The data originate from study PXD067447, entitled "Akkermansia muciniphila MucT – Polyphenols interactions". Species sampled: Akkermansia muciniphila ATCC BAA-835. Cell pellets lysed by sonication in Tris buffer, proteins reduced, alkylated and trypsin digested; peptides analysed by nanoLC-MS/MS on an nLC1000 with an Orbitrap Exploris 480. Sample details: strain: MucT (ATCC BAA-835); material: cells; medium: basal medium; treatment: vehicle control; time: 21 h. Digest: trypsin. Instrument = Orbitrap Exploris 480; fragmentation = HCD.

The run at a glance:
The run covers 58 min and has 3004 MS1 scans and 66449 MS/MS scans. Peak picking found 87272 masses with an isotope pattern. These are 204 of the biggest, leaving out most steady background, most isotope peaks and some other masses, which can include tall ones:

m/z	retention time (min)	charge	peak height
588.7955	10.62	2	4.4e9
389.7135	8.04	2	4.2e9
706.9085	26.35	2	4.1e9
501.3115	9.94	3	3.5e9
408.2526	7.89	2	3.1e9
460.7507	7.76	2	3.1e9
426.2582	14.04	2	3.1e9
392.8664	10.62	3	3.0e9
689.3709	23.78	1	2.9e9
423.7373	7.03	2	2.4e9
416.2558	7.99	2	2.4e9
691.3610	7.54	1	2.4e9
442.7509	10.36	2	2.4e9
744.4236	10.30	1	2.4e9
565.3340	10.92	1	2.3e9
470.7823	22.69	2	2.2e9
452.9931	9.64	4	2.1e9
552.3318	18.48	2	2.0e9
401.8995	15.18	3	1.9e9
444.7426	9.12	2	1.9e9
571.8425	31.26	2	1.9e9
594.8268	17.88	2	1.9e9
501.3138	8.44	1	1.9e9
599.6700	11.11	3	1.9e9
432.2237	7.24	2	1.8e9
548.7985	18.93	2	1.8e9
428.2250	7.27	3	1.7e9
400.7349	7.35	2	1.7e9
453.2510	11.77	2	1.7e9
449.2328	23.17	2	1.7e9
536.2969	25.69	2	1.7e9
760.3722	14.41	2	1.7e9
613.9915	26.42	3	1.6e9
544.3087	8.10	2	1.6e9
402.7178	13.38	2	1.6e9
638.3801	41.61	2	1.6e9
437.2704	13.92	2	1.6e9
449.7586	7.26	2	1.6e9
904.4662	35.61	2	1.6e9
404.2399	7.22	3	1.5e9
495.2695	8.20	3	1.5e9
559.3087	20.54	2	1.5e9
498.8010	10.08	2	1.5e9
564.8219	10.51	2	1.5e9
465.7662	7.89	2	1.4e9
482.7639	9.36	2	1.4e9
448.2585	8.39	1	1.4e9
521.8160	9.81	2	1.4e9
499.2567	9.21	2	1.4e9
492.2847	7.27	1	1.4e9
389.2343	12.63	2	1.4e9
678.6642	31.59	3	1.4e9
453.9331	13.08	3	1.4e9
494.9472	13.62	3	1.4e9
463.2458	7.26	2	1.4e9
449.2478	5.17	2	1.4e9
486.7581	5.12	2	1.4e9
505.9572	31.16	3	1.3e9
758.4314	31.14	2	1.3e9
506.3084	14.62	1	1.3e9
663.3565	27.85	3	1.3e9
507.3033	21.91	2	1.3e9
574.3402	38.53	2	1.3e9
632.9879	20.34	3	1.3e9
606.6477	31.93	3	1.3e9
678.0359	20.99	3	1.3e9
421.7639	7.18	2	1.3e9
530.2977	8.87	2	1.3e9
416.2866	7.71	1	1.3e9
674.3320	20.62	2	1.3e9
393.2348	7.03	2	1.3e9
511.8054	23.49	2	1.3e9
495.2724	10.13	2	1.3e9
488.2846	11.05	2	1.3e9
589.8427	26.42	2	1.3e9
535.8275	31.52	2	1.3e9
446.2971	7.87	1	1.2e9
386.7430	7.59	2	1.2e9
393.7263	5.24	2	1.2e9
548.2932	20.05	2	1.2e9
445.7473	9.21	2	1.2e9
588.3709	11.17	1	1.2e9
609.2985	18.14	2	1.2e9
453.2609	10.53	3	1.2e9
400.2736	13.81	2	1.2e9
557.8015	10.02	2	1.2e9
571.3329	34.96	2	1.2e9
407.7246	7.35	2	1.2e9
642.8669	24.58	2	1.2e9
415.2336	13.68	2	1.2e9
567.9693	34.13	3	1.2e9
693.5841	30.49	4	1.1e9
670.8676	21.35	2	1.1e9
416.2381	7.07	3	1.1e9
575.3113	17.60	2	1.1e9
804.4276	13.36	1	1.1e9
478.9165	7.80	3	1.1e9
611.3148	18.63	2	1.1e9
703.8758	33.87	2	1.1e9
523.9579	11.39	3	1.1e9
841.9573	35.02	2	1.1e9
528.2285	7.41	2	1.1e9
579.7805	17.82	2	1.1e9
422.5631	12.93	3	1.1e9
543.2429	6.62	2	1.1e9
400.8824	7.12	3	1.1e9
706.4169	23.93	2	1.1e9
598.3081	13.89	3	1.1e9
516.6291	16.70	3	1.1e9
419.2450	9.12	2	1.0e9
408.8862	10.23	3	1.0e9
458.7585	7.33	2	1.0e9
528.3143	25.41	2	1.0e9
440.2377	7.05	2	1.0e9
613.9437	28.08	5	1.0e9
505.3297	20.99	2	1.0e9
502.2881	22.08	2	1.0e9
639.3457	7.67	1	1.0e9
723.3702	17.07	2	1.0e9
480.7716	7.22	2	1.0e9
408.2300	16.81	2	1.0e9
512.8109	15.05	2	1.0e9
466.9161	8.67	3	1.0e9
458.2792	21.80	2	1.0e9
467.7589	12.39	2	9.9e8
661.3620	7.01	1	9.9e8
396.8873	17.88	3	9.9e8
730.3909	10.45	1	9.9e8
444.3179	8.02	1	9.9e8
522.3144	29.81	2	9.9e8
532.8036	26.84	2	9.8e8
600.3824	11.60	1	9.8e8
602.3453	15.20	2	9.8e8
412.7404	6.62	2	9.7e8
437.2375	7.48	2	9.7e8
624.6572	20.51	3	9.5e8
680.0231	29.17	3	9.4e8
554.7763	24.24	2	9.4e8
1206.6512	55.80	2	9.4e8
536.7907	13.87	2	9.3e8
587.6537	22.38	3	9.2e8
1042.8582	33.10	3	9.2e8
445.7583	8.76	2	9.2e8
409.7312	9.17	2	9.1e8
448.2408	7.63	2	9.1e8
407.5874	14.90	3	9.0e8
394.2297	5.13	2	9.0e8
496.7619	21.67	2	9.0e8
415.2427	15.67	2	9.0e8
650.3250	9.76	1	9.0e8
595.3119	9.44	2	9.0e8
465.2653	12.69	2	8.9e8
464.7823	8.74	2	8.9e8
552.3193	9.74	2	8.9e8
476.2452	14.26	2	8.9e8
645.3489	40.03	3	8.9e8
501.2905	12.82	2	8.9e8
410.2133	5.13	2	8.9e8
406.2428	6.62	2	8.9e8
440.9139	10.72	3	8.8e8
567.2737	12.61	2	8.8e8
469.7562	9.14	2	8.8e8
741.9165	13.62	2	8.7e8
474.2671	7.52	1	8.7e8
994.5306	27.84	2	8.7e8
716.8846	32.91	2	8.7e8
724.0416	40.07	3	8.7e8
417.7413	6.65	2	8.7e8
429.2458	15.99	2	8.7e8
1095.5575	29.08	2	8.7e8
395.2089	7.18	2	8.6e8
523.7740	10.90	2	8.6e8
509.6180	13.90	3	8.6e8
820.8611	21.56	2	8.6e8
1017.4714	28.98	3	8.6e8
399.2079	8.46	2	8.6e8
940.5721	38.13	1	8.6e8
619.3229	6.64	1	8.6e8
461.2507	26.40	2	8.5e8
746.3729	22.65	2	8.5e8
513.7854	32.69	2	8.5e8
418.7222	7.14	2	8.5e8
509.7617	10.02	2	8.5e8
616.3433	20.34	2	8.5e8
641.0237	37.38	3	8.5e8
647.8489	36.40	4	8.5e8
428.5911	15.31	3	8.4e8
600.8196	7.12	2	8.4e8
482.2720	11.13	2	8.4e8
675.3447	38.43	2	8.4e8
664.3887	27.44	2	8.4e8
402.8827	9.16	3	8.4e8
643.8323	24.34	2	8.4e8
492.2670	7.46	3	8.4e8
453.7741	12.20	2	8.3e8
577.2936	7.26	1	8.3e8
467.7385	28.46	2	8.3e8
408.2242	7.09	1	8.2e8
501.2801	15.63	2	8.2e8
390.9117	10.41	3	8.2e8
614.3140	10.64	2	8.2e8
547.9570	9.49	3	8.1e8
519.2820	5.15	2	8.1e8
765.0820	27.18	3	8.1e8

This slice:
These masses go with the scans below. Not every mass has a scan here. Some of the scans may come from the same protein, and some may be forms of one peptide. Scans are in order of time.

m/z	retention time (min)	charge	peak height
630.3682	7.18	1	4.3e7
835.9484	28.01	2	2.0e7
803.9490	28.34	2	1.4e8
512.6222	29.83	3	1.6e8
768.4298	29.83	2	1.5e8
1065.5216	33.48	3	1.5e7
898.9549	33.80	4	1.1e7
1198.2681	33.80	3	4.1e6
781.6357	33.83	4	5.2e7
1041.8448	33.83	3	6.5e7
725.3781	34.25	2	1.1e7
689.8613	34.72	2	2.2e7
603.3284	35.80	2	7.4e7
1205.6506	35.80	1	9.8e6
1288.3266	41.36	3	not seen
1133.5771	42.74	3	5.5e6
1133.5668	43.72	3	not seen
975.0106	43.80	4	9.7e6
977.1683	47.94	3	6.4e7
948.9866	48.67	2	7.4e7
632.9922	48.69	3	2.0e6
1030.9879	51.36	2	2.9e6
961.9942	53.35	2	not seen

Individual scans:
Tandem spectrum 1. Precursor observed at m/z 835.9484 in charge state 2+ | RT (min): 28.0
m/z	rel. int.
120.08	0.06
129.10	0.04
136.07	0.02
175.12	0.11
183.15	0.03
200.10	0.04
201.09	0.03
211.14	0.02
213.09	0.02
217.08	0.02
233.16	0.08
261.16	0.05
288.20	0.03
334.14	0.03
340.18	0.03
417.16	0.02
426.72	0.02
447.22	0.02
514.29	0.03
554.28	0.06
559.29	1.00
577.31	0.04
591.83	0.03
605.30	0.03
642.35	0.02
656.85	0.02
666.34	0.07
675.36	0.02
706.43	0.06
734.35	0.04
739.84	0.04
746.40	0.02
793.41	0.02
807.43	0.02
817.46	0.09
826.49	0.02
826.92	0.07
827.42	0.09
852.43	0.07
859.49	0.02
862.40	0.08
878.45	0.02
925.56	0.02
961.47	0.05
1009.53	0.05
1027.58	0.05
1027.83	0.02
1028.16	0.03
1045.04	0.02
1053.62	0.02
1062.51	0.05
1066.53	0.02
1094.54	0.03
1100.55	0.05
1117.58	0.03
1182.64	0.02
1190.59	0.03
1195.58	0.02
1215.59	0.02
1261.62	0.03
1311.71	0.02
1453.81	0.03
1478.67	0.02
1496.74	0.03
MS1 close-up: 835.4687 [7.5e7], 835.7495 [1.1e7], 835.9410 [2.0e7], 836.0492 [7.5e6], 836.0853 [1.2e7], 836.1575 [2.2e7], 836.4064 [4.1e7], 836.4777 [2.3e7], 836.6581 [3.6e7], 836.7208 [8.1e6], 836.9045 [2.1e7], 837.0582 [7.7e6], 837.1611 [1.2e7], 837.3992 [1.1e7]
Putative peptide: VPFRVVQVQEEAAQA
Confidence in the match: fairly confident
Peak annotations: 826.49 is b7, 925.56 is b8, 1053.62 is b9, 591.83 is b10²⁺, 1311.71 is b11, 200.10 is y2-H2O, 201.09 is y2-NH3, 826.92 is parent-H2O²⁺, 120.08 is imm F
Likely also present: LFADYYKTHEAQAEVDKAAQTVQETNNTR (4+), giving 175.12 is y1, 261.16 is b2, 447.22 is b4, 605.30 is y5, 734.35 is y6, 862.40 is y7, 961.47 is y8, 1062.51 is y9

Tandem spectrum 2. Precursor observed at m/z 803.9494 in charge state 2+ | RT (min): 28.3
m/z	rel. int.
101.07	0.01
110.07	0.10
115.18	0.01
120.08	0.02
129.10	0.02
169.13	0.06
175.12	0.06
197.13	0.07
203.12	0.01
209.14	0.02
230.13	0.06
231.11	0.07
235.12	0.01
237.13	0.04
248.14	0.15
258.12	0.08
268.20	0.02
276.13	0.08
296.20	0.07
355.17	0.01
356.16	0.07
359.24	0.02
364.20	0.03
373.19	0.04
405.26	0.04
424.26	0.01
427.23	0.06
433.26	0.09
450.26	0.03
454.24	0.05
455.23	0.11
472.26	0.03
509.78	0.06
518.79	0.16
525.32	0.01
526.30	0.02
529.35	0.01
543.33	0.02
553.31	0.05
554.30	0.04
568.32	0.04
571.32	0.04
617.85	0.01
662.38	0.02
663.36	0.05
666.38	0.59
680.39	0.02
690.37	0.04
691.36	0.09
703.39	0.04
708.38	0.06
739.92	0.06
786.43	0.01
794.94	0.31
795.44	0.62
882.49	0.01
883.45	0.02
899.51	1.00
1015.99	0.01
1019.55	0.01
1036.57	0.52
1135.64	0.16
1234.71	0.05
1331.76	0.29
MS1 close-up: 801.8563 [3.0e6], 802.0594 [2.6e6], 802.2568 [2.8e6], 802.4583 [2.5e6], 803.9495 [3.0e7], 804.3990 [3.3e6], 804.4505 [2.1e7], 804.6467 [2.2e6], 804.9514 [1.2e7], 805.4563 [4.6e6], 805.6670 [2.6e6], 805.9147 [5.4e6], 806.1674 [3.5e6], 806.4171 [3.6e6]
Putative peptide: QFPVVHPVC[Propionamide]AVALR
Confidence in the match: leaning
Peak annotations: 175.12 is y1, 359.24 is y3, 529.35 is y5, 703.39 is y6, 899.51 is y8, 450.26 is y8²⁺, 1036.57 is y9, 518.79 is y9²⁺, 1135.64 is y10, 568.32 is y10²⁺, 1234.71 is y11, 617.85 is y11²⁺, 1331.76 is y12, 666.38 is y12²⁺, 739.92 is y13²⁺, 276.13 is b2, 373.19 is b3, 472.26 is b4, 571.32 is b5, 708.38 is b6, 882.49 is y8-NH3, 1019.55 is y9-NH3, 258.12 is b2-H2O, 355.17 is b3-H2O, 356.16 is b3-NH3, 454.24 is b4-H2O, 455.23 is b4-NH3, 553.31 is b5-H2O, 554.30 is b5-NH3, 690.37 is b6-H2O, 691.36 is b6-NH3, 101.07 is a1, 248.14 is a2, 543.33 is a5, 680.39 is a6, 794.94 is parent-H2O²⁺, 795.44 is parent-NH3²⁺, 169.13 is int. PV-CO, 197.13 is int. PV, 209.14 is int. VH-CO, 235.12 is int. HP, 237.13 is int. VH, 296.20 is int. PVV, 433.26 is int. PVVH, 110.07 is imm H, 120.08 is imm F

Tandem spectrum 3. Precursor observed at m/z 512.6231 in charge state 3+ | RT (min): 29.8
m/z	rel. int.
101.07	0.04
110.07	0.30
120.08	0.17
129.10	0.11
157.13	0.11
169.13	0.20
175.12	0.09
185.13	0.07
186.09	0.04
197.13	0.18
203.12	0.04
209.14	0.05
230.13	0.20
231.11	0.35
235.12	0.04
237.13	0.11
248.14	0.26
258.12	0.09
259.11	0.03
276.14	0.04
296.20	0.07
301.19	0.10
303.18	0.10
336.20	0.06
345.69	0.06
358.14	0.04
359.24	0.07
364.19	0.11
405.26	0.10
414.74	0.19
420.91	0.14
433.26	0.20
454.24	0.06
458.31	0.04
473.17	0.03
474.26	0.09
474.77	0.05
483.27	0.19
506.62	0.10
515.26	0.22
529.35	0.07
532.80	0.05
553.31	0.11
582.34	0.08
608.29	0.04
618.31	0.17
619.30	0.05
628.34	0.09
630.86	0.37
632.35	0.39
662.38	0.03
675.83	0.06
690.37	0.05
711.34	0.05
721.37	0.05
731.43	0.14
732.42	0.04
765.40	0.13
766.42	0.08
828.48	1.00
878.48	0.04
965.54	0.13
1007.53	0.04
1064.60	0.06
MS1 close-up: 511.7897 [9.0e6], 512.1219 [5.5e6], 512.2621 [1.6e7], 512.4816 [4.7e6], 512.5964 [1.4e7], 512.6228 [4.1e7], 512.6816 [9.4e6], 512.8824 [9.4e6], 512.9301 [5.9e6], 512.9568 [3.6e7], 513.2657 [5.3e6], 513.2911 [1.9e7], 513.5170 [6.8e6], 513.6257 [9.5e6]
Putative peptide: QFPVVHPVCAVALR
Confidence in the match: confident
Peak annotations: 175.12 is y1, 359.24 is y3, 458.31 is y4, 529.35 is y5, 632.35 is y6, 731.43 is y7, 828.48 is y8, 414.74 is y8²⁺, 965.54 is y9, 483.27 is y9²⁺, 1064.60 is y10, 532.80 is y10²⁺, 582.34 is y11²⁺, 630.86 is y12²⁺, 420.91 is y12³⁺, 276.14 is b2, 1007.53 is b9, 258.12 is b2-H2O, 259.11 is b2-NH3, 454.24 is b4-H2O, 553.31 is b5-H2O, 690.37 is b6-H2O, 345.69 is b6-H2O²⁺, 101.07 is a1, 248.14 is a2, 506.62 is parent-H2O³⁺, 169.13 is int. PV-CO, 197.13 is int. PV, 209.14 is int. VH-CO, 235.12 is int. HP, 237.13 is int. VH, 296.20 is int. PVV, 336.20 is int. VVH, 433.26 is int. PVVH, 110.07 is imm H, 120.08 is imm F
Likely also present: IADPMELHLPDAGR (3+), giving 185.13 is b2, 303.18 is y3, 515.26 is y5, 765.40 is y7, 878.48 is y8

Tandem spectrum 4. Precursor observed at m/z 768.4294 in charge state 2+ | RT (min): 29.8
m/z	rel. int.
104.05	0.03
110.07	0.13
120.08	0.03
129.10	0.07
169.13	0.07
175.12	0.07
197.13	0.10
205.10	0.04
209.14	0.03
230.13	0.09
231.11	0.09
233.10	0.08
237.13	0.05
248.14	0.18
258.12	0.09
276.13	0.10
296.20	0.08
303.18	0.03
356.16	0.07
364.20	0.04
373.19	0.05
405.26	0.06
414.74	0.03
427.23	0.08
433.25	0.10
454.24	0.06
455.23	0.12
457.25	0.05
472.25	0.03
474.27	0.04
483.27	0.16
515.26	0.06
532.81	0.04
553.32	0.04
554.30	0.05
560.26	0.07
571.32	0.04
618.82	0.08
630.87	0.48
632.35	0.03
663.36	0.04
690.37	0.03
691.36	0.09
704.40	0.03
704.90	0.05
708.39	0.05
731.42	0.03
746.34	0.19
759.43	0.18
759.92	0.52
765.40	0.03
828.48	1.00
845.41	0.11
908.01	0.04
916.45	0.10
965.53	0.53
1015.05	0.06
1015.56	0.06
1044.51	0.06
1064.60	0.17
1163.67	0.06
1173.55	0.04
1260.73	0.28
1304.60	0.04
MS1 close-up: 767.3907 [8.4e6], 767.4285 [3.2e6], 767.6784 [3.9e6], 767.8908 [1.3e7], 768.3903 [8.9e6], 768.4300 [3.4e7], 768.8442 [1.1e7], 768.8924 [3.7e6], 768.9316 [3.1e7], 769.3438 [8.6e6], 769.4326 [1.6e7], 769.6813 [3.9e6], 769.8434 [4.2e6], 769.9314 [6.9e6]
The same neutral mass as scan 3, at another charge and at about the same time. Recurring here: that scan's y7, y8, y8²⁺, y9, y9²⁺, y10, y10²⁺ and y12²⁺.
Putative peptide: QFPVVHPVCAVALR
Confidence in the match: confident
Peak annotations: 175.12 is y1, 632.35 is y6, 731.42 is y7, 828.48 is y8, 414.74 is y8²⁺, 965.53 is y9, 483.27 is y9²⁺, 1064.60 is y10, 532.81 is y10²⁺, 1163.67 is y11, 1260.73 is y12, 630.87 is y12²⁺, 704.40 is y13²⁺, 276.13 is b2, 373.19 is b3, 472.25 is b4, 571.32 is b5, 708.39 is b6, 258.12 is b2-H2O, 356.16 is b3-NH3, 454.24 is b4-H2O, 455.23 is b4-NH3, 553.32 is b5-H2O, 554.30 is b5-NH3, 690.37 is b6-H2O, 691.36 is b6-NH3, 248.14 is a2, 759.43 is parent-H2O²⁺, 759.92 is parent-NH3²⁺, 169.13 is int. PV-CO, 197.13 is int. PV, 209.14 is int. VH-CO, 237.13 is int. VH, 296.20 is int. PVV, 433.25 is int. PVVH, 110.07 is imm H, 120.08 is imm F, 704.90 is y13²⁺ M+1
Likely also present: TMMEQAVWCPANR (2+), giving 233.10 is b2, 457.25 is y4, 560.26 is y5, 746.34 is y6, 845.41 is y7, 916.45 is y8, 1044.51 is y9, 1173.55 is y10, 1304.60 is y11

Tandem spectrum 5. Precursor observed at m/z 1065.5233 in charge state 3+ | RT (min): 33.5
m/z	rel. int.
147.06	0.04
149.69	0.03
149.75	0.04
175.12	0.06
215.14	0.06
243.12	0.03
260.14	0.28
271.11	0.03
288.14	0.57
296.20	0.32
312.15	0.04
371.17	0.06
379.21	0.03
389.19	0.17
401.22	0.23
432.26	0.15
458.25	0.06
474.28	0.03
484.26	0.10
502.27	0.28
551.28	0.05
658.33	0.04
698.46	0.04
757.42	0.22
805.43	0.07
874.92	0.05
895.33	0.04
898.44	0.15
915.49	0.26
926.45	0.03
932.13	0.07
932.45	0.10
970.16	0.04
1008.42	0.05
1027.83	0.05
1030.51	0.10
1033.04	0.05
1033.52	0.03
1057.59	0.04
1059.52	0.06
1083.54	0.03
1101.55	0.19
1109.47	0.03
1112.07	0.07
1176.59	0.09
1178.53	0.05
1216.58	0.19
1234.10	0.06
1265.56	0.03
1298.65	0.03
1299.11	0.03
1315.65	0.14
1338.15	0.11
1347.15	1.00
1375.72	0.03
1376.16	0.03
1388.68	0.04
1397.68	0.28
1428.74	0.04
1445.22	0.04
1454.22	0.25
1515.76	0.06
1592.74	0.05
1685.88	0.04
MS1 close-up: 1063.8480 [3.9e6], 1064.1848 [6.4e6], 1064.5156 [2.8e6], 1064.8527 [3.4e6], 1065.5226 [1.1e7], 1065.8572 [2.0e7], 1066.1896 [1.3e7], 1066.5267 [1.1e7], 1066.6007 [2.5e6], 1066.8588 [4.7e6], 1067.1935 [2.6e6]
Putative peptide: IC[Propionamide]LTPEDEGTHELGLSIVDADGTPLDKER
Confidence in the match: leaning
Peak annotations: 175.12 is y1, 432.26 is y3, 757.42 is y6, 379.21 is y6²⁺, 915.49 is y8, 458.25 is y8²⁺, 1030.51 is y9, 1101.55 is y10, 551.28 is y10²⁺, 1216.58 is y11, 1315.65 is y12, 658.33 is y12²⁺, 1428.74 is y13, 1515.76 is y14, 1685.88 is y16, 1033.04 is y19²⁺, 1083.54 is y20²⁺, 1112.07 is y21²⁺, 1176.59 is y22²⁺, 1234.10 is y23²⁺, 1347.15 is y25²⁺, 1397.68 is y26²⁺, 1454.22 is y27²⁺, 1027.83 is y28³⁺, 288.14 is b2, 401.22 is b3, 502.27 is b4, 1338.15 is y25-H2O²⁺, 1388.68 is y26-H2O²⁺, 1445.22 is y27-H2O²⁺, 484.26 is b4-H2O, 874.92 is b16-H2O²⁺, 260.14 is a2, 474.28 is a4, 1059.52 is parent-H2O³⁺, 215.14 is int. LT, 371.17 is int. C[Propionamide]LT-H2O, 389.19 is int. C[Propionamide]LT

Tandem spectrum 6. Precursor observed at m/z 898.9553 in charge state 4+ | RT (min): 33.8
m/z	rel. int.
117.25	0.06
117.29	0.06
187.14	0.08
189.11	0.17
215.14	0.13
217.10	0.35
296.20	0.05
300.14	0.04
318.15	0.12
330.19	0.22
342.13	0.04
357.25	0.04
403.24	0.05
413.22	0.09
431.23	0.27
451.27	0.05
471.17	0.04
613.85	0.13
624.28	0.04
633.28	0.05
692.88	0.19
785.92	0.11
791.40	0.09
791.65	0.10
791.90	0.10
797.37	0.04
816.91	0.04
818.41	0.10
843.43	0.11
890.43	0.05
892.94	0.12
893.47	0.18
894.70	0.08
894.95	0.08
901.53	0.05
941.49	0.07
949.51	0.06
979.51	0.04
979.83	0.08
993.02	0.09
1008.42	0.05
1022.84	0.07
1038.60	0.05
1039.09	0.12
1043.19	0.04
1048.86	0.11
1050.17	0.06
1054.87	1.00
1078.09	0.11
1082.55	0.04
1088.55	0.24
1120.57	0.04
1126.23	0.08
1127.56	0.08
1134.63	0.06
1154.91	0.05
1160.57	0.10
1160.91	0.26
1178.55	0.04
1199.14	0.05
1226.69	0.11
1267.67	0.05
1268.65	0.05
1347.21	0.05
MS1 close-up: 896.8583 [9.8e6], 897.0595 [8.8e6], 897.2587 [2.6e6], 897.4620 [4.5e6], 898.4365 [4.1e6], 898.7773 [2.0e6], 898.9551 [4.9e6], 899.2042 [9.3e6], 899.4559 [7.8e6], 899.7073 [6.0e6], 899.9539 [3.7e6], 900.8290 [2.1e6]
Putative peptide: ICLTPEDEGTHELGLSIVDADGTPLDKERMPIK
Confidence in the match: confident
Peak annotations: 357.25 is y3, 901.53 is y7, 451.27 is y7²⁺, 1226.69 is y10, 613.85 is y10²⁺, 692.88 is y12²⁺, 785.92 is y14²⁺, 843.43 is y15²⁺, 949.51 is y17²⁺, 993.02 is y18²⁺, 1078.09 is y20²⁺, 1134.63 is y21²⁺, 1199.14 is y22²⁺, 1267.67 is y23²⁺, 1054.87 is y29³⁺, 1088.55 is y30³⁺, 1126.23 is y31³⁺, 1160.57 is y32³⁺, 217.10 is b2, 330.19 is b3, 431.23 is b4, 413.22 is b4-H2O, 189.11 is a2, 403.24 is a4, 894.70 is parent-NH3⁴⁺, 187.14 is int. LT-CO, 215.14 is int. LT, 300.14 is int. CLT-H2O, 318.15 is int. CLT, 342.13 is int. PED, 471.17 is int. PEDE, 894.95 is parent-NH3⁴⁺ M+1, 1160.91 is y32³⁺ M+1

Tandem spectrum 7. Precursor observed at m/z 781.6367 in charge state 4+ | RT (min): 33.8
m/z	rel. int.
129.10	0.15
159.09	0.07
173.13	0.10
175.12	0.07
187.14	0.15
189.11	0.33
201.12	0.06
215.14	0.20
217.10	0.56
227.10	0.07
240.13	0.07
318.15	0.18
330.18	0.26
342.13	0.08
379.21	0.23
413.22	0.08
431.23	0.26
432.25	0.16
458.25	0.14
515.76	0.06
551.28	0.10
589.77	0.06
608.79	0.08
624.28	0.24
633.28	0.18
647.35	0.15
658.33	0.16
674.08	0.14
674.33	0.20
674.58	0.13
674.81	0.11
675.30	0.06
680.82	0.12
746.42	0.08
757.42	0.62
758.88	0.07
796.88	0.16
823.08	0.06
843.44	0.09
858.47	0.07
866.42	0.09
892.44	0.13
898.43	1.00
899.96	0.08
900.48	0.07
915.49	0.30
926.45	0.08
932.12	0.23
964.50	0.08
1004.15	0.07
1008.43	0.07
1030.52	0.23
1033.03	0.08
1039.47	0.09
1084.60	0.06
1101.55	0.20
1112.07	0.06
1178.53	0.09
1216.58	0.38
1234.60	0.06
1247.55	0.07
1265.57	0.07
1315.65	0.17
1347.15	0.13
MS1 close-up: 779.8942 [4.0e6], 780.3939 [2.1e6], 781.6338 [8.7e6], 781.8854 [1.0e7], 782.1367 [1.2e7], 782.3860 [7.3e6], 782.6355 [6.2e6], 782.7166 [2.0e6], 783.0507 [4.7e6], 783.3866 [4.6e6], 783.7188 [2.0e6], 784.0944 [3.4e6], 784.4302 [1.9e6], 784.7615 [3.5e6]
Against scan 6, the neutral mass is about 469.27 Da lighter. The peaks in common include that scan's b2, b3 and b4. Moved by the same mass, divided by the ion's charge: that scan's y7 to 432.25 (y3 here), y10 to 757.42 (y6 here), y10²⁺ to 379.21 (y6²⁺ here), y12²⁺ to 458.25 (y8²⁺ here), y14²⁺ to 551.28 (y10²⁺ here).
Putative peptide: ICLTPEDEGTHELGLSIVDADGTPLDKER
Confidence in the match: confident
Peak annotations: 175.12 is y1, 432.25 is y3, 757.42 is y6, 379.21 is y6²⁺, 858.47 is y7, 915.49 is y8, 458.25 is y8²⁺, 1030.52 is y9, 515.76 is y9²⁺, 1101.55 is y10, 551.28 is y10²⁺, 1216.58 is y11, 608.79 is y11²⁺, 1315.65 is y12, 658.33 is y12²⁺, 843.44 is y16²⁺, 964.50 is y18²⁺, 1033.03 is y19²⁺, 1112.07 is y21²⁺, 823.08 is y23³⁺, 1347.15 is y25²⁺, 898.43 is y25³⁺, 932.12 is y26³⁺, 1004.15 is y28³⁺, 217.10 is b2, 330.18 is b3, 431.23 is b4, 413.22 is b4-H2O, 589.77 is b11-H2O²⁺, 189.11 is a2, 173.13 is int. LS-CO, 187.14 is int. LT-CO, 201.12 is int. LS, 215.14 is int. LT, 227.10 is int. PE, 318.15 is int. CLT, 342.13 is int. PED

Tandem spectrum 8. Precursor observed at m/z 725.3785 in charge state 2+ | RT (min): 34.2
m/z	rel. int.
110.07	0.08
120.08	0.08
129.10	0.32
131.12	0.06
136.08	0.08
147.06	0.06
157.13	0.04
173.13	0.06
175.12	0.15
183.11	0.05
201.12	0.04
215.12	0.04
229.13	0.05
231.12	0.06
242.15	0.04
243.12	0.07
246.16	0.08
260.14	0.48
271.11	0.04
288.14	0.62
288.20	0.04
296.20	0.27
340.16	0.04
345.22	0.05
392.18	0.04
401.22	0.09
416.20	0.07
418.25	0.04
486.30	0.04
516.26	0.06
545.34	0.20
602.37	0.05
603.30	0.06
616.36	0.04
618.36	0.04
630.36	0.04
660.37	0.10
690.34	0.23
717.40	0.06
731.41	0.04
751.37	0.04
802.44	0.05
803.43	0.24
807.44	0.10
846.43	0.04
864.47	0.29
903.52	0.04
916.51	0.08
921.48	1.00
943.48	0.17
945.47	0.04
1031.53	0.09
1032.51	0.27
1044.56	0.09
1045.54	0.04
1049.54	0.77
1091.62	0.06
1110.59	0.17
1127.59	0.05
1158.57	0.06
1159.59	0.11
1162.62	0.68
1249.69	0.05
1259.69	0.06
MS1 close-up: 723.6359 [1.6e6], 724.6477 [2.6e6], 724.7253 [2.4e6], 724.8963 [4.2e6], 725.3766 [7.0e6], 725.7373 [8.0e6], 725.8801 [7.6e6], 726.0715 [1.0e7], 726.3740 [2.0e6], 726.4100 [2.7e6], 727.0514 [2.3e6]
Putative peptide: LC[Propionamide]IQGGFDSLVAR
Confidence in the match: leaning
Peak annotations: 175.12 is y1, 246.16 is y2, 345.22 is y3, 545.34 is y5, 660.37 is y6, 807.44 is y7, 921.48 is y9, 1049.54 is y10, 1162.62 is y11, 288.14 is b2, 401.22 is b3, 229.13 is y2-NH3, 1031.53 is y10-H2O, 1032.51 is y10-NH3, 516.26 is y10-H2O²⁺, 260.14 is a2, 173.13 is int. SL-CO, 183.11 is int. SL-H2O, 201.12 is int. SL, 242.15 is int. IQ, 416.20 is int. C[Propionamide]IQ, 120.08 is imm F

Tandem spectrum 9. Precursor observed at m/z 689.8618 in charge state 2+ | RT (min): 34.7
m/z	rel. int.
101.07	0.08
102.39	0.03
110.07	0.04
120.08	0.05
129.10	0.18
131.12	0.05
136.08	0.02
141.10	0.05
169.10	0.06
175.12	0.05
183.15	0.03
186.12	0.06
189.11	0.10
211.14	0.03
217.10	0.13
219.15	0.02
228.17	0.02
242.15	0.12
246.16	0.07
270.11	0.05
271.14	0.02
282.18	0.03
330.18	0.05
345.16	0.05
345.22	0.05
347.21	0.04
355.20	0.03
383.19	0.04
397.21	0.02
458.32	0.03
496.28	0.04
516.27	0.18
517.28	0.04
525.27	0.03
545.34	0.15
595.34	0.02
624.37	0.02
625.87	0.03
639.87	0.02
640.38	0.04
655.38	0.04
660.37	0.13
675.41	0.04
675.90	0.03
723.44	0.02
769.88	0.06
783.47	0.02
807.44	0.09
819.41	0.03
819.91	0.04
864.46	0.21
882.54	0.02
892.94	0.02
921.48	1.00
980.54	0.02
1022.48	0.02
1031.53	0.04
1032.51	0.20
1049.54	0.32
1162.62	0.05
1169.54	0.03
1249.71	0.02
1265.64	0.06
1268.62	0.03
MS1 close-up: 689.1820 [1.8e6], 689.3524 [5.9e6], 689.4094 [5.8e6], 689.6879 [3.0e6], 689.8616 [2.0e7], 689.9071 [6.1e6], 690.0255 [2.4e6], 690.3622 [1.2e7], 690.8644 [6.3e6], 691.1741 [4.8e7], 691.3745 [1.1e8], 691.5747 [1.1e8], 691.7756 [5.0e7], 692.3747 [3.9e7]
Putative peptide: LCIQGGFDSLVAR
Confidence in the match: confident
Peak annotations: 175.12 is y1, 246.16 is y2, 345.22 is y3, 545.34 is y5, 660.37 is y6, 807.44 is y7, 864.46 is y8, 921.48 is y9, 1049.54 is y10, 525.27 is y10²⁺, 1162.62 is y11, 1265.64 is y12, 217.10 is b2, 330.18 is b3, 1031.53 is y10-H2O, 1032.51 is y10-NH3, 516.27 is y10-H2O²⁺, 189.11 is a2, 242.15 is int. IQ, 345.16 is int. CIQ, 101.07 is imm Q, 120.08 is imm F
Likely also present: APIFVGGGVVFGPRPCDYSK (3+), giving 169.10 is b2, 282.18 is b3, 397.21 is y3, 1169.54 is y10, 1268.62 is y11

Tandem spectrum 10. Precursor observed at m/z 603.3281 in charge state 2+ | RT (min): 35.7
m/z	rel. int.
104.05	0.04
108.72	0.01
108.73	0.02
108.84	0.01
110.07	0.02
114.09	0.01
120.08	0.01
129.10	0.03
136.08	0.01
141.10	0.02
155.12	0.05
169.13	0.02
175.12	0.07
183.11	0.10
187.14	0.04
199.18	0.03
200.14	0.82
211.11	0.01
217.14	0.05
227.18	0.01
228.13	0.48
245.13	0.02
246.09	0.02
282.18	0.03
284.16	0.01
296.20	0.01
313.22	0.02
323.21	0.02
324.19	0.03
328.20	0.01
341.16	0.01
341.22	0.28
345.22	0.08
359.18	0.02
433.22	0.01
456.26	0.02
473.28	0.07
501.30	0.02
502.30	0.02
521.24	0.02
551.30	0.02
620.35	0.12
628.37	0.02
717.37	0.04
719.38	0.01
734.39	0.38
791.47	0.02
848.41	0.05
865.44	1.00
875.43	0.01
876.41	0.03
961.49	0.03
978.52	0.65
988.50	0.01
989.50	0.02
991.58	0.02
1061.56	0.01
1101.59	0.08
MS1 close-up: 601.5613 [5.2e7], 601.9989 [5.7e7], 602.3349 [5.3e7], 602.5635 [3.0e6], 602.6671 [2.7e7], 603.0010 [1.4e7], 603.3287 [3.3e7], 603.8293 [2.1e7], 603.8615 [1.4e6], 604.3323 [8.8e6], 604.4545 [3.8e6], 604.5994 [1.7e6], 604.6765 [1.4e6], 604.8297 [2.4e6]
Putative peptide: NLIMNFQGLR
Confidence in the match: confident
Peak annotations: 175.12 is y1, 345.22 is y3, 473.28 is y4, 620.35 is y5, 734.39 is y6, 865.44 is y7, 433.22 is y7²⁺, 978.52 is y8, 228.13 is b2, 341.22 is b3, 328.20 is y3-NH3, 456.26 is y4-NH3, 717.37 is y6-NH3, 848.41 is y7-NH3, 961.49 is y8-NH3, 211.11 is b2-NH3, 323.21 is b3-H2O, 324.19 is b3-NH3, 200.14 is a2, 313.22 is a3, 199.18 is int. LI-CO, 217.14 is int. IM-CO, 227.18 is int. LI, 245.13 is int. IM, 246.09 is int. MN, 359.18 is int. IMN, 104.05 is imm M, 120.08 is imm F

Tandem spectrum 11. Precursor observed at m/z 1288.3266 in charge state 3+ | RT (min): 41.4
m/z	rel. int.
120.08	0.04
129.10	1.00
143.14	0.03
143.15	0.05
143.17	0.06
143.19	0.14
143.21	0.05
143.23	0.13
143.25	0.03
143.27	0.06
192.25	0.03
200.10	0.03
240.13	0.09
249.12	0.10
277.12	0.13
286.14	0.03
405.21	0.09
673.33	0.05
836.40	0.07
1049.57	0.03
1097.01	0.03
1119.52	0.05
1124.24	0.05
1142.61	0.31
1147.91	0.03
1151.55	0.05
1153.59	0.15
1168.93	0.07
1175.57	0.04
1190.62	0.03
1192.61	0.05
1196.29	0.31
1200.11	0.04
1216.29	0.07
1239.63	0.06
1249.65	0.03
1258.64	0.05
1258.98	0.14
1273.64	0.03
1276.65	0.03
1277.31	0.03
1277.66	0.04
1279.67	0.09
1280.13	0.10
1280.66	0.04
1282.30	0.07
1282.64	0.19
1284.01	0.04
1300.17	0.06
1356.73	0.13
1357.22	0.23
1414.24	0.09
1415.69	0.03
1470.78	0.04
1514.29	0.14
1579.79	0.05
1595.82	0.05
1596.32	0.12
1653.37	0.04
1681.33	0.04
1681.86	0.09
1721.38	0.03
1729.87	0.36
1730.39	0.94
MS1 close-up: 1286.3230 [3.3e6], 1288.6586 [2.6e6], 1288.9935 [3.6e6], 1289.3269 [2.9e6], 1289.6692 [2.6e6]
Putative peptide: FEKPGNYSIDLTVDGELASRVPFRVVQVQEEAAQA
Confidence in the match: fairly confident
Peak annotations: 1049.57 is y19²⁺, 1142.61 is y21²⁺, 1200.11 is y22²⁺, 1249.65 is y23²⁺, 1300.17 is y24²⁺, 1356.73 is y25²⁺, 1414.24 is y26²⁺, 1470.78 is y27²⁺, 1514.29 is y28²⁺, 1595.82 is y29²⁺, 1681.33 is y31²⁺, 1729.87 is y32²⁺, 1196.29 is y33³⁺, 277.12 is b2, 405.21 is b3, 673.33 is b6, 836.40 is b7, 1151.55 is b10, 1579.79 is b14, 200.10 is y2-H2O, 1153.59 is y11-H2O, 1721.38 is y32-NH3²⁺, 249.12 is a2, 1282.30 is parent-H2O³⁺, 1282.64 is parent-NH3³⁺, 120.08 is imm F, 1357.22 is y25²⁺ M+1, 1596.32 is y29²⁺ M+1

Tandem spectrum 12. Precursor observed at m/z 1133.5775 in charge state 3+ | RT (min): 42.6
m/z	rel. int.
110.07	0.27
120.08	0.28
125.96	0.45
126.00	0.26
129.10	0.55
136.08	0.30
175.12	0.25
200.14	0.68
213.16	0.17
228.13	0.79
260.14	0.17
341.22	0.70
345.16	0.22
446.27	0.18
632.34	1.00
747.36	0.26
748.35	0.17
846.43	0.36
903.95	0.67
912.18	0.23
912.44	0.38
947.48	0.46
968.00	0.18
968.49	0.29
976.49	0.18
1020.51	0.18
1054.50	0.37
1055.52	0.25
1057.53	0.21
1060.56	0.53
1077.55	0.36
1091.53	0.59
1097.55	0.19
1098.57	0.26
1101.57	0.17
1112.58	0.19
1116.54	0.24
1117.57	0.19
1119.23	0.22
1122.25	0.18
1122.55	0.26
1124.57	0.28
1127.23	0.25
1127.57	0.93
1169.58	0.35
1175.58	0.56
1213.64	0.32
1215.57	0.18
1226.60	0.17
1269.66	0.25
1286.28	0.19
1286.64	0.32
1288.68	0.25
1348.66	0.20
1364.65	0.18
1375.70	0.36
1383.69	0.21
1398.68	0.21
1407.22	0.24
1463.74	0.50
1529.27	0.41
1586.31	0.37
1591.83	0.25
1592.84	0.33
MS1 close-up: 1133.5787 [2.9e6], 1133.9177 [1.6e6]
Putative peptide: NLIMNFQGLRFEKPGNYSIDLTVDGELASR via the M+1 peak
Confidence in the match: fairly confident
Peak annotations: 175.12 is y1, 446.27 is y4, 632.34 is y6, 747.36 is y7, 846.43 is y8, 947.48 is y9, 1060.56 is y10, 1175.58 is y11, 1288.68 is y12, 1375.70 is y13, 903.95 is y17²⁺, 968.00 is y18²⁺, 1529.27 is y27²⁺, 1057.53 is y28³⁺, 228.13 is b2, 341.22 is b3, 1463.74 is b12, 1591.83 is b13, 1055.52 is b18²⁺, 1169.58 is b20²⁺, 1383.69 is b24²⁺, 1097.55 is y20-NH3²⁺, 200.14 is a2, 1127.23 is parent-H2O³⁺, 1127.57 is parent-NH3³⁺, 120.08 is imm F, 136.08 is imm Y, 1592.84 is b13 M+1

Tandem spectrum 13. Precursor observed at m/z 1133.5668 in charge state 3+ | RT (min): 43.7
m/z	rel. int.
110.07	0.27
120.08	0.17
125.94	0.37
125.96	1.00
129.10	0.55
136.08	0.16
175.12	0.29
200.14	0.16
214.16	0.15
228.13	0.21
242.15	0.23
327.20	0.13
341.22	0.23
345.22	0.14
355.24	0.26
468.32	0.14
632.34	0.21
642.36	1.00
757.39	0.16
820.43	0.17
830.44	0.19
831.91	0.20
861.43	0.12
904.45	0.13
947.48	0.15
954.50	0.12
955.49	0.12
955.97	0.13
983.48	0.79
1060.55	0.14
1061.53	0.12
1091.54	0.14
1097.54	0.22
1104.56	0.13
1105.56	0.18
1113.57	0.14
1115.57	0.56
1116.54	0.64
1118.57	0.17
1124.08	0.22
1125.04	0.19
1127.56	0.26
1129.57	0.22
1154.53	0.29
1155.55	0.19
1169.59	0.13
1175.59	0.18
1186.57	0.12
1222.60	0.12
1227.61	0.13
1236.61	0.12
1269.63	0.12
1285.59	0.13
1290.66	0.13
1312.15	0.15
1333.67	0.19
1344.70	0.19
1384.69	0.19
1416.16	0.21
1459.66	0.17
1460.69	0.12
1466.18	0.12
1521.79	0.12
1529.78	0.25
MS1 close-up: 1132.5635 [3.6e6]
Relative to scan 10, the neutral mass is about 2193.04 Da heavier. The peaks in common include that scan's b2, b3 and y1.
Putative peptide: NLIMNFQGLRFEKPGN[Deamidated]YSIDLTVDGELASR
Confidence in the match: leaning
Peak annotations: 175.12 is y1, 632.34 is y6, 947.48 is y9, 1060.55 is y10, 1175.59 is y11, 1333.67 is y24²⁺, 228.13 is b2, 341.22 is b3, 861.43 is b7, 1097.54 is y20-H2O²⁺, 200.14 is a2, 1127.56 is parent-H2O³⁺, 120.08 is imm F, 136.08 is imm Y

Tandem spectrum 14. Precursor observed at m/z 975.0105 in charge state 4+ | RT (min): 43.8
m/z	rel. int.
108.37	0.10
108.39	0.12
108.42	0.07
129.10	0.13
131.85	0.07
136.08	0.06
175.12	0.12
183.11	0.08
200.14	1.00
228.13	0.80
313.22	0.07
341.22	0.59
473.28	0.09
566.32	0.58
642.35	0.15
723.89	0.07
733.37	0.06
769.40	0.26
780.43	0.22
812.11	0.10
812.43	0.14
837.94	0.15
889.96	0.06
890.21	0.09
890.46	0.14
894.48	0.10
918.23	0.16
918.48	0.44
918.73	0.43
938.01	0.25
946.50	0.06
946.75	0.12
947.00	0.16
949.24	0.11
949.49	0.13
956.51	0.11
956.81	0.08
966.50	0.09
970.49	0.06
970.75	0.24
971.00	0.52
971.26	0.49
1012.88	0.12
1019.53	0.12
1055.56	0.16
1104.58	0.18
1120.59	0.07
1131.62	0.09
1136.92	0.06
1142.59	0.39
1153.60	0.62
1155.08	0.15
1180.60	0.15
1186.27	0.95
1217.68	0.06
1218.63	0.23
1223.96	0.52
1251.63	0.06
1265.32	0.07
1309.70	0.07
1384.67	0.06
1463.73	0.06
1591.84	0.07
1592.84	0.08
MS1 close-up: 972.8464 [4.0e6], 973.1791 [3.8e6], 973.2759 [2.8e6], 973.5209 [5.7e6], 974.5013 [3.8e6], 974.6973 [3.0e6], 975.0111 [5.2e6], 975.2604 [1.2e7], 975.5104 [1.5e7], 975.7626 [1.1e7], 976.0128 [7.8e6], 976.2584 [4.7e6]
Against scan 10, the neutral mass is about 2691.37 Da heavier. Shared peaks include scan 10's b2, b3 and y1.
Putative peptide: NLIMNFQGLRFEKPGNYSIDLTVDGELASRVPFR
Confidence in the match: confident
Peak annotations: 175.12 is y1, 473.28 is y8²⁺, 1131.62 is y10, 566.32 is y10²⁺, 723.89 is y13²⁺, 780.43 is y14²⁺, 837.94 is y15²⁺, 894.48 is y16²⁺, 938.01 is y17²⁺, 1019.53 is y18²⁺, 1153.60 is y21²⁺, 769.40 is y21³⁺, 812.11 is y22³⁺, 1012.88 is y27³⁺, 1055.56 is y28³⁺, 1104.58 is y29³⁺, 1142.59 is y30³⁺, 1186.27 is y31³⁺, 889.96 is y31⁴⁺, 1223.96 is y32³⁺, 918.23 is y32⁴⁺, 946.50 is y33⁴⁺, 228.13 is b2, 341.22 is b3, 733.37 is b6, 1463.73 is b12, 1591.84 is b13, 200.14 is a2, 313.22 is a3, 970.49 is parent-H2O⁴⁺, 970.75 is parent-NH3⁴⁺, 136.08 is imm Y, 890.21 is y31⁴⁺ M+1, 890.46 is y31⁴⁺ M+2, 918.48 is y32⁴⁺ M+1, 918.73 is y32⁴⁺ M+2, 946.75 is y33⁴⁺ M+1, 947.00 is y33⁴⁺ M+2, 971.00 is parent-NH3⁴⁺ M+1, 971.26 is parent-NH3⁴⁺ M+2, 1592.84 is b13 M+1

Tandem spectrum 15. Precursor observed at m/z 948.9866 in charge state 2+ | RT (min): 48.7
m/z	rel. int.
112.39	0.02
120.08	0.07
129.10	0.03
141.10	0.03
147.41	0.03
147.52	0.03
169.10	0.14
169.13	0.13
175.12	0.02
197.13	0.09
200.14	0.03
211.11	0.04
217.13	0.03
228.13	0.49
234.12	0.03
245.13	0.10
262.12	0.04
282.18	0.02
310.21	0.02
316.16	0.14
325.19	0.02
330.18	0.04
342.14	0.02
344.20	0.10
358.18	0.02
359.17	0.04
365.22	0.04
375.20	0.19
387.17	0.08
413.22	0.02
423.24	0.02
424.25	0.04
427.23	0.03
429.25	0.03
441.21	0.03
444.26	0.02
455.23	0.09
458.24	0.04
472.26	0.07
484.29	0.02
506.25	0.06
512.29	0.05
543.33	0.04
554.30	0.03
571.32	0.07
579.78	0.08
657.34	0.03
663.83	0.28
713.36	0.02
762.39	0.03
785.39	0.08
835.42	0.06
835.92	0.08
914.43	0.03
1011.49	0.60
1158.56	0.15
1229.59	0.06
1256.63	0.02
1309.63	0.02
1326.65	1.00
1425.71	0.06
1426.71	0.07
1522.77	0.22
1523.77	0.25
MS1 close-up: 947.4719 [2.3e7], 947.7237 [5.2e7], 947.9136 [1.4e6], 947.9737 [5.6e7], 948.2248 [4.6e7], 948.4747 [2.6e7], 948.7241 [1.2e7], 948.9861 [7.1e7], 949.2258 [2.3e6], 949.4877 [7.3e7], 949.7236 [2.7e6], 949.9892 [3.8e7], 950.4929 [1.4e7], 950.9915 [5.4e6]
Putative peptide: INFPVPAFPEGASFFTR
Confidence in the match: confident
Peak annotations: 175.12 is y1, 423.24 is y3, 657.34 is y5, 785.39 is y7, 914.43 is y8, 1011.49 is y9, 506.25 is y9²⁺, 1158.56 is y10, 579.78 is y10²⁺, 1229.59 is y11, 1326.65 is y12, 663.83 is y12²⁺, 1425.71 is y13, 713.36 is y13²⁺, 1522.77 is y14, 835.42 is y15²⁺, 228.13 is b2, 375.20 is b3, 472.26 is b4, 571.32 is b5, 1309.63 is y12-NH3, 211.11 is b2-NH3, 358.18 is b3-NH3, 455.23 is b4-NH3, 554.30 is b5-NH3, 200.14 is a2, 444.26 is a4, 543.33 is a5, 141.10 is int. PA-CO, 169.10 is int. PA, 169.13 is int. PV-CO, 197.13 is int. PV, 217.13 is int. FP-CO, 234.12 is int. NF-CO, 245.13 is int. FP, 262.12 is int. NF, 316.16 is int. PAF, 344.20 is int. FPV, 359.17 is int. NFP, 365.22 is int. PVPA, 413.22 is int. PAFP, 458.24 is int. NFPV, 512.29 is int. PVPAF, 120.08 is imm F, 835.92 is y15²⁺ M+1, 1426.71 is y13 M+1, 1523.77 is y14 M+1

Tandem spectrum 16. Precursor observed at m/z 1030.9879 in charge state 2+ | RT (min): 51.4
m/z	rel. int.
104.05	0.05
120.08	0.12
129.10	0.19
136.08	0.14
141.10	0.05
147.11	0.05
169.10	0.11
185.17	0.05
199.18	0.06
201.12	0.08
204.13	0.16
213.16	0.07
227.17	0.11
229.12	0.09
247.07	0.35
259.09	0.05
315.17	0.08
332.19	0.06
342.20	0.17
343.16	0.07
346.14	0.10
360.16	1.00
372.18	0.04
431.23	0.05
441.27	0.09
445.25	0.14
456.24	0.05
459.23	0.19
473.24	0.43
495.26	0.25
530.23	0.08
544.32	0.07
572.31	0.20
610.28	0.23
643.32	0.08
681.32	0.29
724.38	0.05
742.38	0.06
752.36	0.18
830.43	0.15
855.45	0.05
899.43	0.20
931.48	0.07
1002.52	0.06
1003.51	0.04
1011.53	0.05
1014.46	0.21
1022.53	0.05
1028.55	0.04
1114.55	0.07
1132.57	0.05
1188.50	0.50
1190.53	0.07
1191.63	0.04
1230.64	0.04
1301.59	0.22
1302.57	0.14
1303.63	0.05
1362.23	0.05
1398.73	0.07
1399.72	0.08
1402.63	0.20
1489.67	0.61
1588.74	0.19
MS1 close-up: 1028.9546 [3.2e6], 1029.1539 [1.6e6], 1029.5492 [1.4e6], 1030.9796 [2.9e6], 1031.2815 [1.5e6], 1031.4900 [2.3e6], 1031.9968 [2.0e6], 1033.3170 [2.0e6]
Putative peptide: MDILVSTLC[Propionamide]DFAADYQGK
Confidence in the match: fairly confident
Peak annotations: 147.11 is y1, 204.13 is y2, 332.19 is y3, 495.26 is y4, 610.28 is y5, 681.32 is y6, 752.36 is y7, 899.43 is y8, 1014.46 is y9, 1188.50 is y10, 1301.59 is y11, 1402.63 is y12, 1489.67 is y13, 1588.74 is y14, 247.07 is b2, 360.16 is b3, 473.24 is b4, 572.31 is b5, 129.10 is y1-H2O, 315.17 is y3-NH3, 742.38 is b7-H2O, 855.45 is b8-H2O, 445.25 is a4, 544.32 is a5, 185.17 is int. LV-CO, 199.18 is int. IL-CO, 201.12 is int. DI-CO, 213.16 is int. LV, 227.17 is int. IL, 229.12 is int. DI, 342.20 is int. DIL, 441.27 is int. DILV, 104.05 is imm M, 120.08 is imm F, 136.08 is imm Y

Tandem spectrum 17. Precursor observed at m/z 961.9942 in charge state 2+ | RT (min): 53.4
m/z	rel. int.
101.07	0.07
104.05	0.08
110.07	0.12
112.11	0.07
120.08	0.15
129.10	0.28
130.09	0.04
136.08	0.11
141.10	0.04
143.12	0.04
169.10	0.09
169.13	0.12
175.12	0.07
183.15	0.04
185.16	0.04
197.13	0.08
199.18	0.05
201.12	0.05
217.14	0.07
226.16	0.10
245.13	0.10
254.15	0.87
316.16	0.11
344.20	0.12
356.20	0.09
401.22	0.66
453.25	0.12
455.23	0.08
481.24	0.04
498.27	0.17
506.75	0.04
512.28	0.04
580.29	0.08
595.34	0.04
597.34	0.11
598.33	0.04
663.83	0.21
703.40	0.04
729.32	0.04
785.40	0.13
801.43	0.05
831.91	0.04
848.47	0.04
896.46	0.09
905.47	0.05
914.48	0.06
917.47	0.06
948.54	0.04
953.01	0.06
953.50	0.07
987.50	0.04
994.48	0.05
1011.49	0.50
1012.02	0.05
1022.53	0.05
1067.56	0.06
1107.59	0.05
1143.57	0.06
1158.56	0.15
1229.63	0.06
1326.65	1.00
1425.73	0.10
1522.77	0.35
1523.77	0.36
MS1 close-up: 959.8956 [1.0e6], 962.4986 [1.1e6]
Compared with scan 15, the neutral mass is about 26.02 Da heavier. Recurring here: scan 15's y1, y7, y9, y10, y12, y12²⁺ and y14. Moved by the same mass: scan 15's b2 to 254.15, b3 to 401.22, b4 to 498.27, b5 to 597.34.
Putative peptide: [Delta:H(2)C(2)]-INFPVPAFPEGASFFTR
Confidence in the match: fairly confident
Peak annotations: 175.12 is y1, 785.40 is y7, 1011.49 is y9, 1158.56 is y10, 1326.65 is y12, 663.83 is y12²⁺, 1522.77 is y14, 254.15 is b2, 401.22 is b3, 498.27 is b4, 597.34 is b5, 481.24 is b4-NH3, 112.11 is a1, 226.16 is a2, 141.10 is int. PA-CO, 169.10 is int. PA, 169.13 is int. PV-CO, 197.13 is int. PV, 245.13 is int. FP, 316.16 is int. PAF, 344.20 is int. FPV, 120.08 is imm F, 1523.77 is y14 M+1

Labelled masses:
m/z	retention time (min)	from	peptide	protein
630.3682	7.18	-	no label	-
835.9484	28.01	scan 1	VPFRVVQVQEEAAQA	Uncharacterized protein (B2UMZ5)
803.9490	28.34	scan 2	QFPVVHPVC[Propionamide]AVALR (uncertain)	Uncharacterized protein (B2UMZ5), if the peptide is right
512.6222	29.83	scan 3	QFPVVHPVCAVALR	Uncharacterized protein (B2UMZ5)
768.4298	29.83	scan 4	QFPVVHPVCAVALR	Uncharacterized protein (B2UMZ5)
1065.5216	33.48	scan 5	IC[Propionamide]LTPEDEGTHELGLSIVDADGTPLDKER (uncertain)	Uncharacterized protein (B2UMZ5), if the peptide is right
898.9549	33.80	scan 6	ICLTPEDEGTHELGLSIVDADGTPLDKERMPIK	Uncharacterized protein (B2UMZ5)
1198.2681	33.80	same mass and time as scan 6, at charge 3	ICLTPEDEGTHELGLSIVDADGTPLDKERMPIK	Uncharacterized protein (B2UMZ5)
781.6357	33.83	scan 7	ICLTPEDEGTHELGLSIVDADGTPLDKER	Uncharacterized protein (B2UMZ5)
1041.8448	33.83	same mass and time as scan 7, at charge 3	ICLTPEDEGTHELGLSIVDADGTPLDKER	Uncharacterized protein (B2UMZ5)
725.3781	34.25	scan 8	LC[Propionamide]IQGGFDSLVAR (uncertain)	Uncharacterized protein (B2UMZ5), if the peptide is right
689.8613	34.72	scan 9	LCIQGGFDSLVAR	Uncharacterized protein (B2UMZ5)
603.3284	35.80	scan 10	NLIMNFQGLR	Uncharacterized protein (B2UMZ5)
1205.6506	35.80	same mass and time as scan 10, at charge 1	NLIMNFQGLR	Uncharacterized protein (B2UMZ5)
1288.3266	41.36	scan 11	FEKPGNYSIDLTVDGELASRVPFRVVQVQEEAAQA	Uncharacterized protein (B2UMZ5)
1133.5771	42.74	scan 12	NLIMNFQGLRFEKPGNYSIDLTVDGELASR via the M+1 peak	Uncharacterized protein (B2UMZ5)
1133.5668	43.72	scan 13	NLIMNFQGLRFEKPGN[Deamidated]YSIDLTVDGELASR (uncertain)	Uncharacterized protein (B2UMZ5), if the peptide is right
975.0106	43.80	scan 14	NLIMNFQGLRFEKPGNYSIDLTVDGELASRVPFR	Uncharacterized protein (B2UMZ5)
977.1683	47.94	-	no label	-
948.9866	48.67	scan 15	INFPVPAFPEGASFFTR	Uncharacterized protein (B2UMZ5)
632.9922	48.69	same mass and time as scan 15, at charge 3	INFPVPAFPEGASFFTR	Uncharacterized protein (B2UMZ5)
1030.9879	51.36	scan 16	MDILVSTLC[Propionamide]DFAADYQGK	Uncharacterized protein (B2UMZ5)
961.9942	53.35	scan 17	[Delta:H(2)C(2)]-INFPVPAFPEGASFFTR	Uncharacterized protein (B2UMZ5)

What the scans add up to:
- Scans 1, 3, 4, 6, 7, 9, 10, 11, 12, 14, 15, 16 and 17: 11 peptides of Uncharacterized protein (Amuc_0362, B2UMZ5). These scans cover residues 1-140 of its 140 residues. Scans 2, 5, 8 and 13 may belong here too.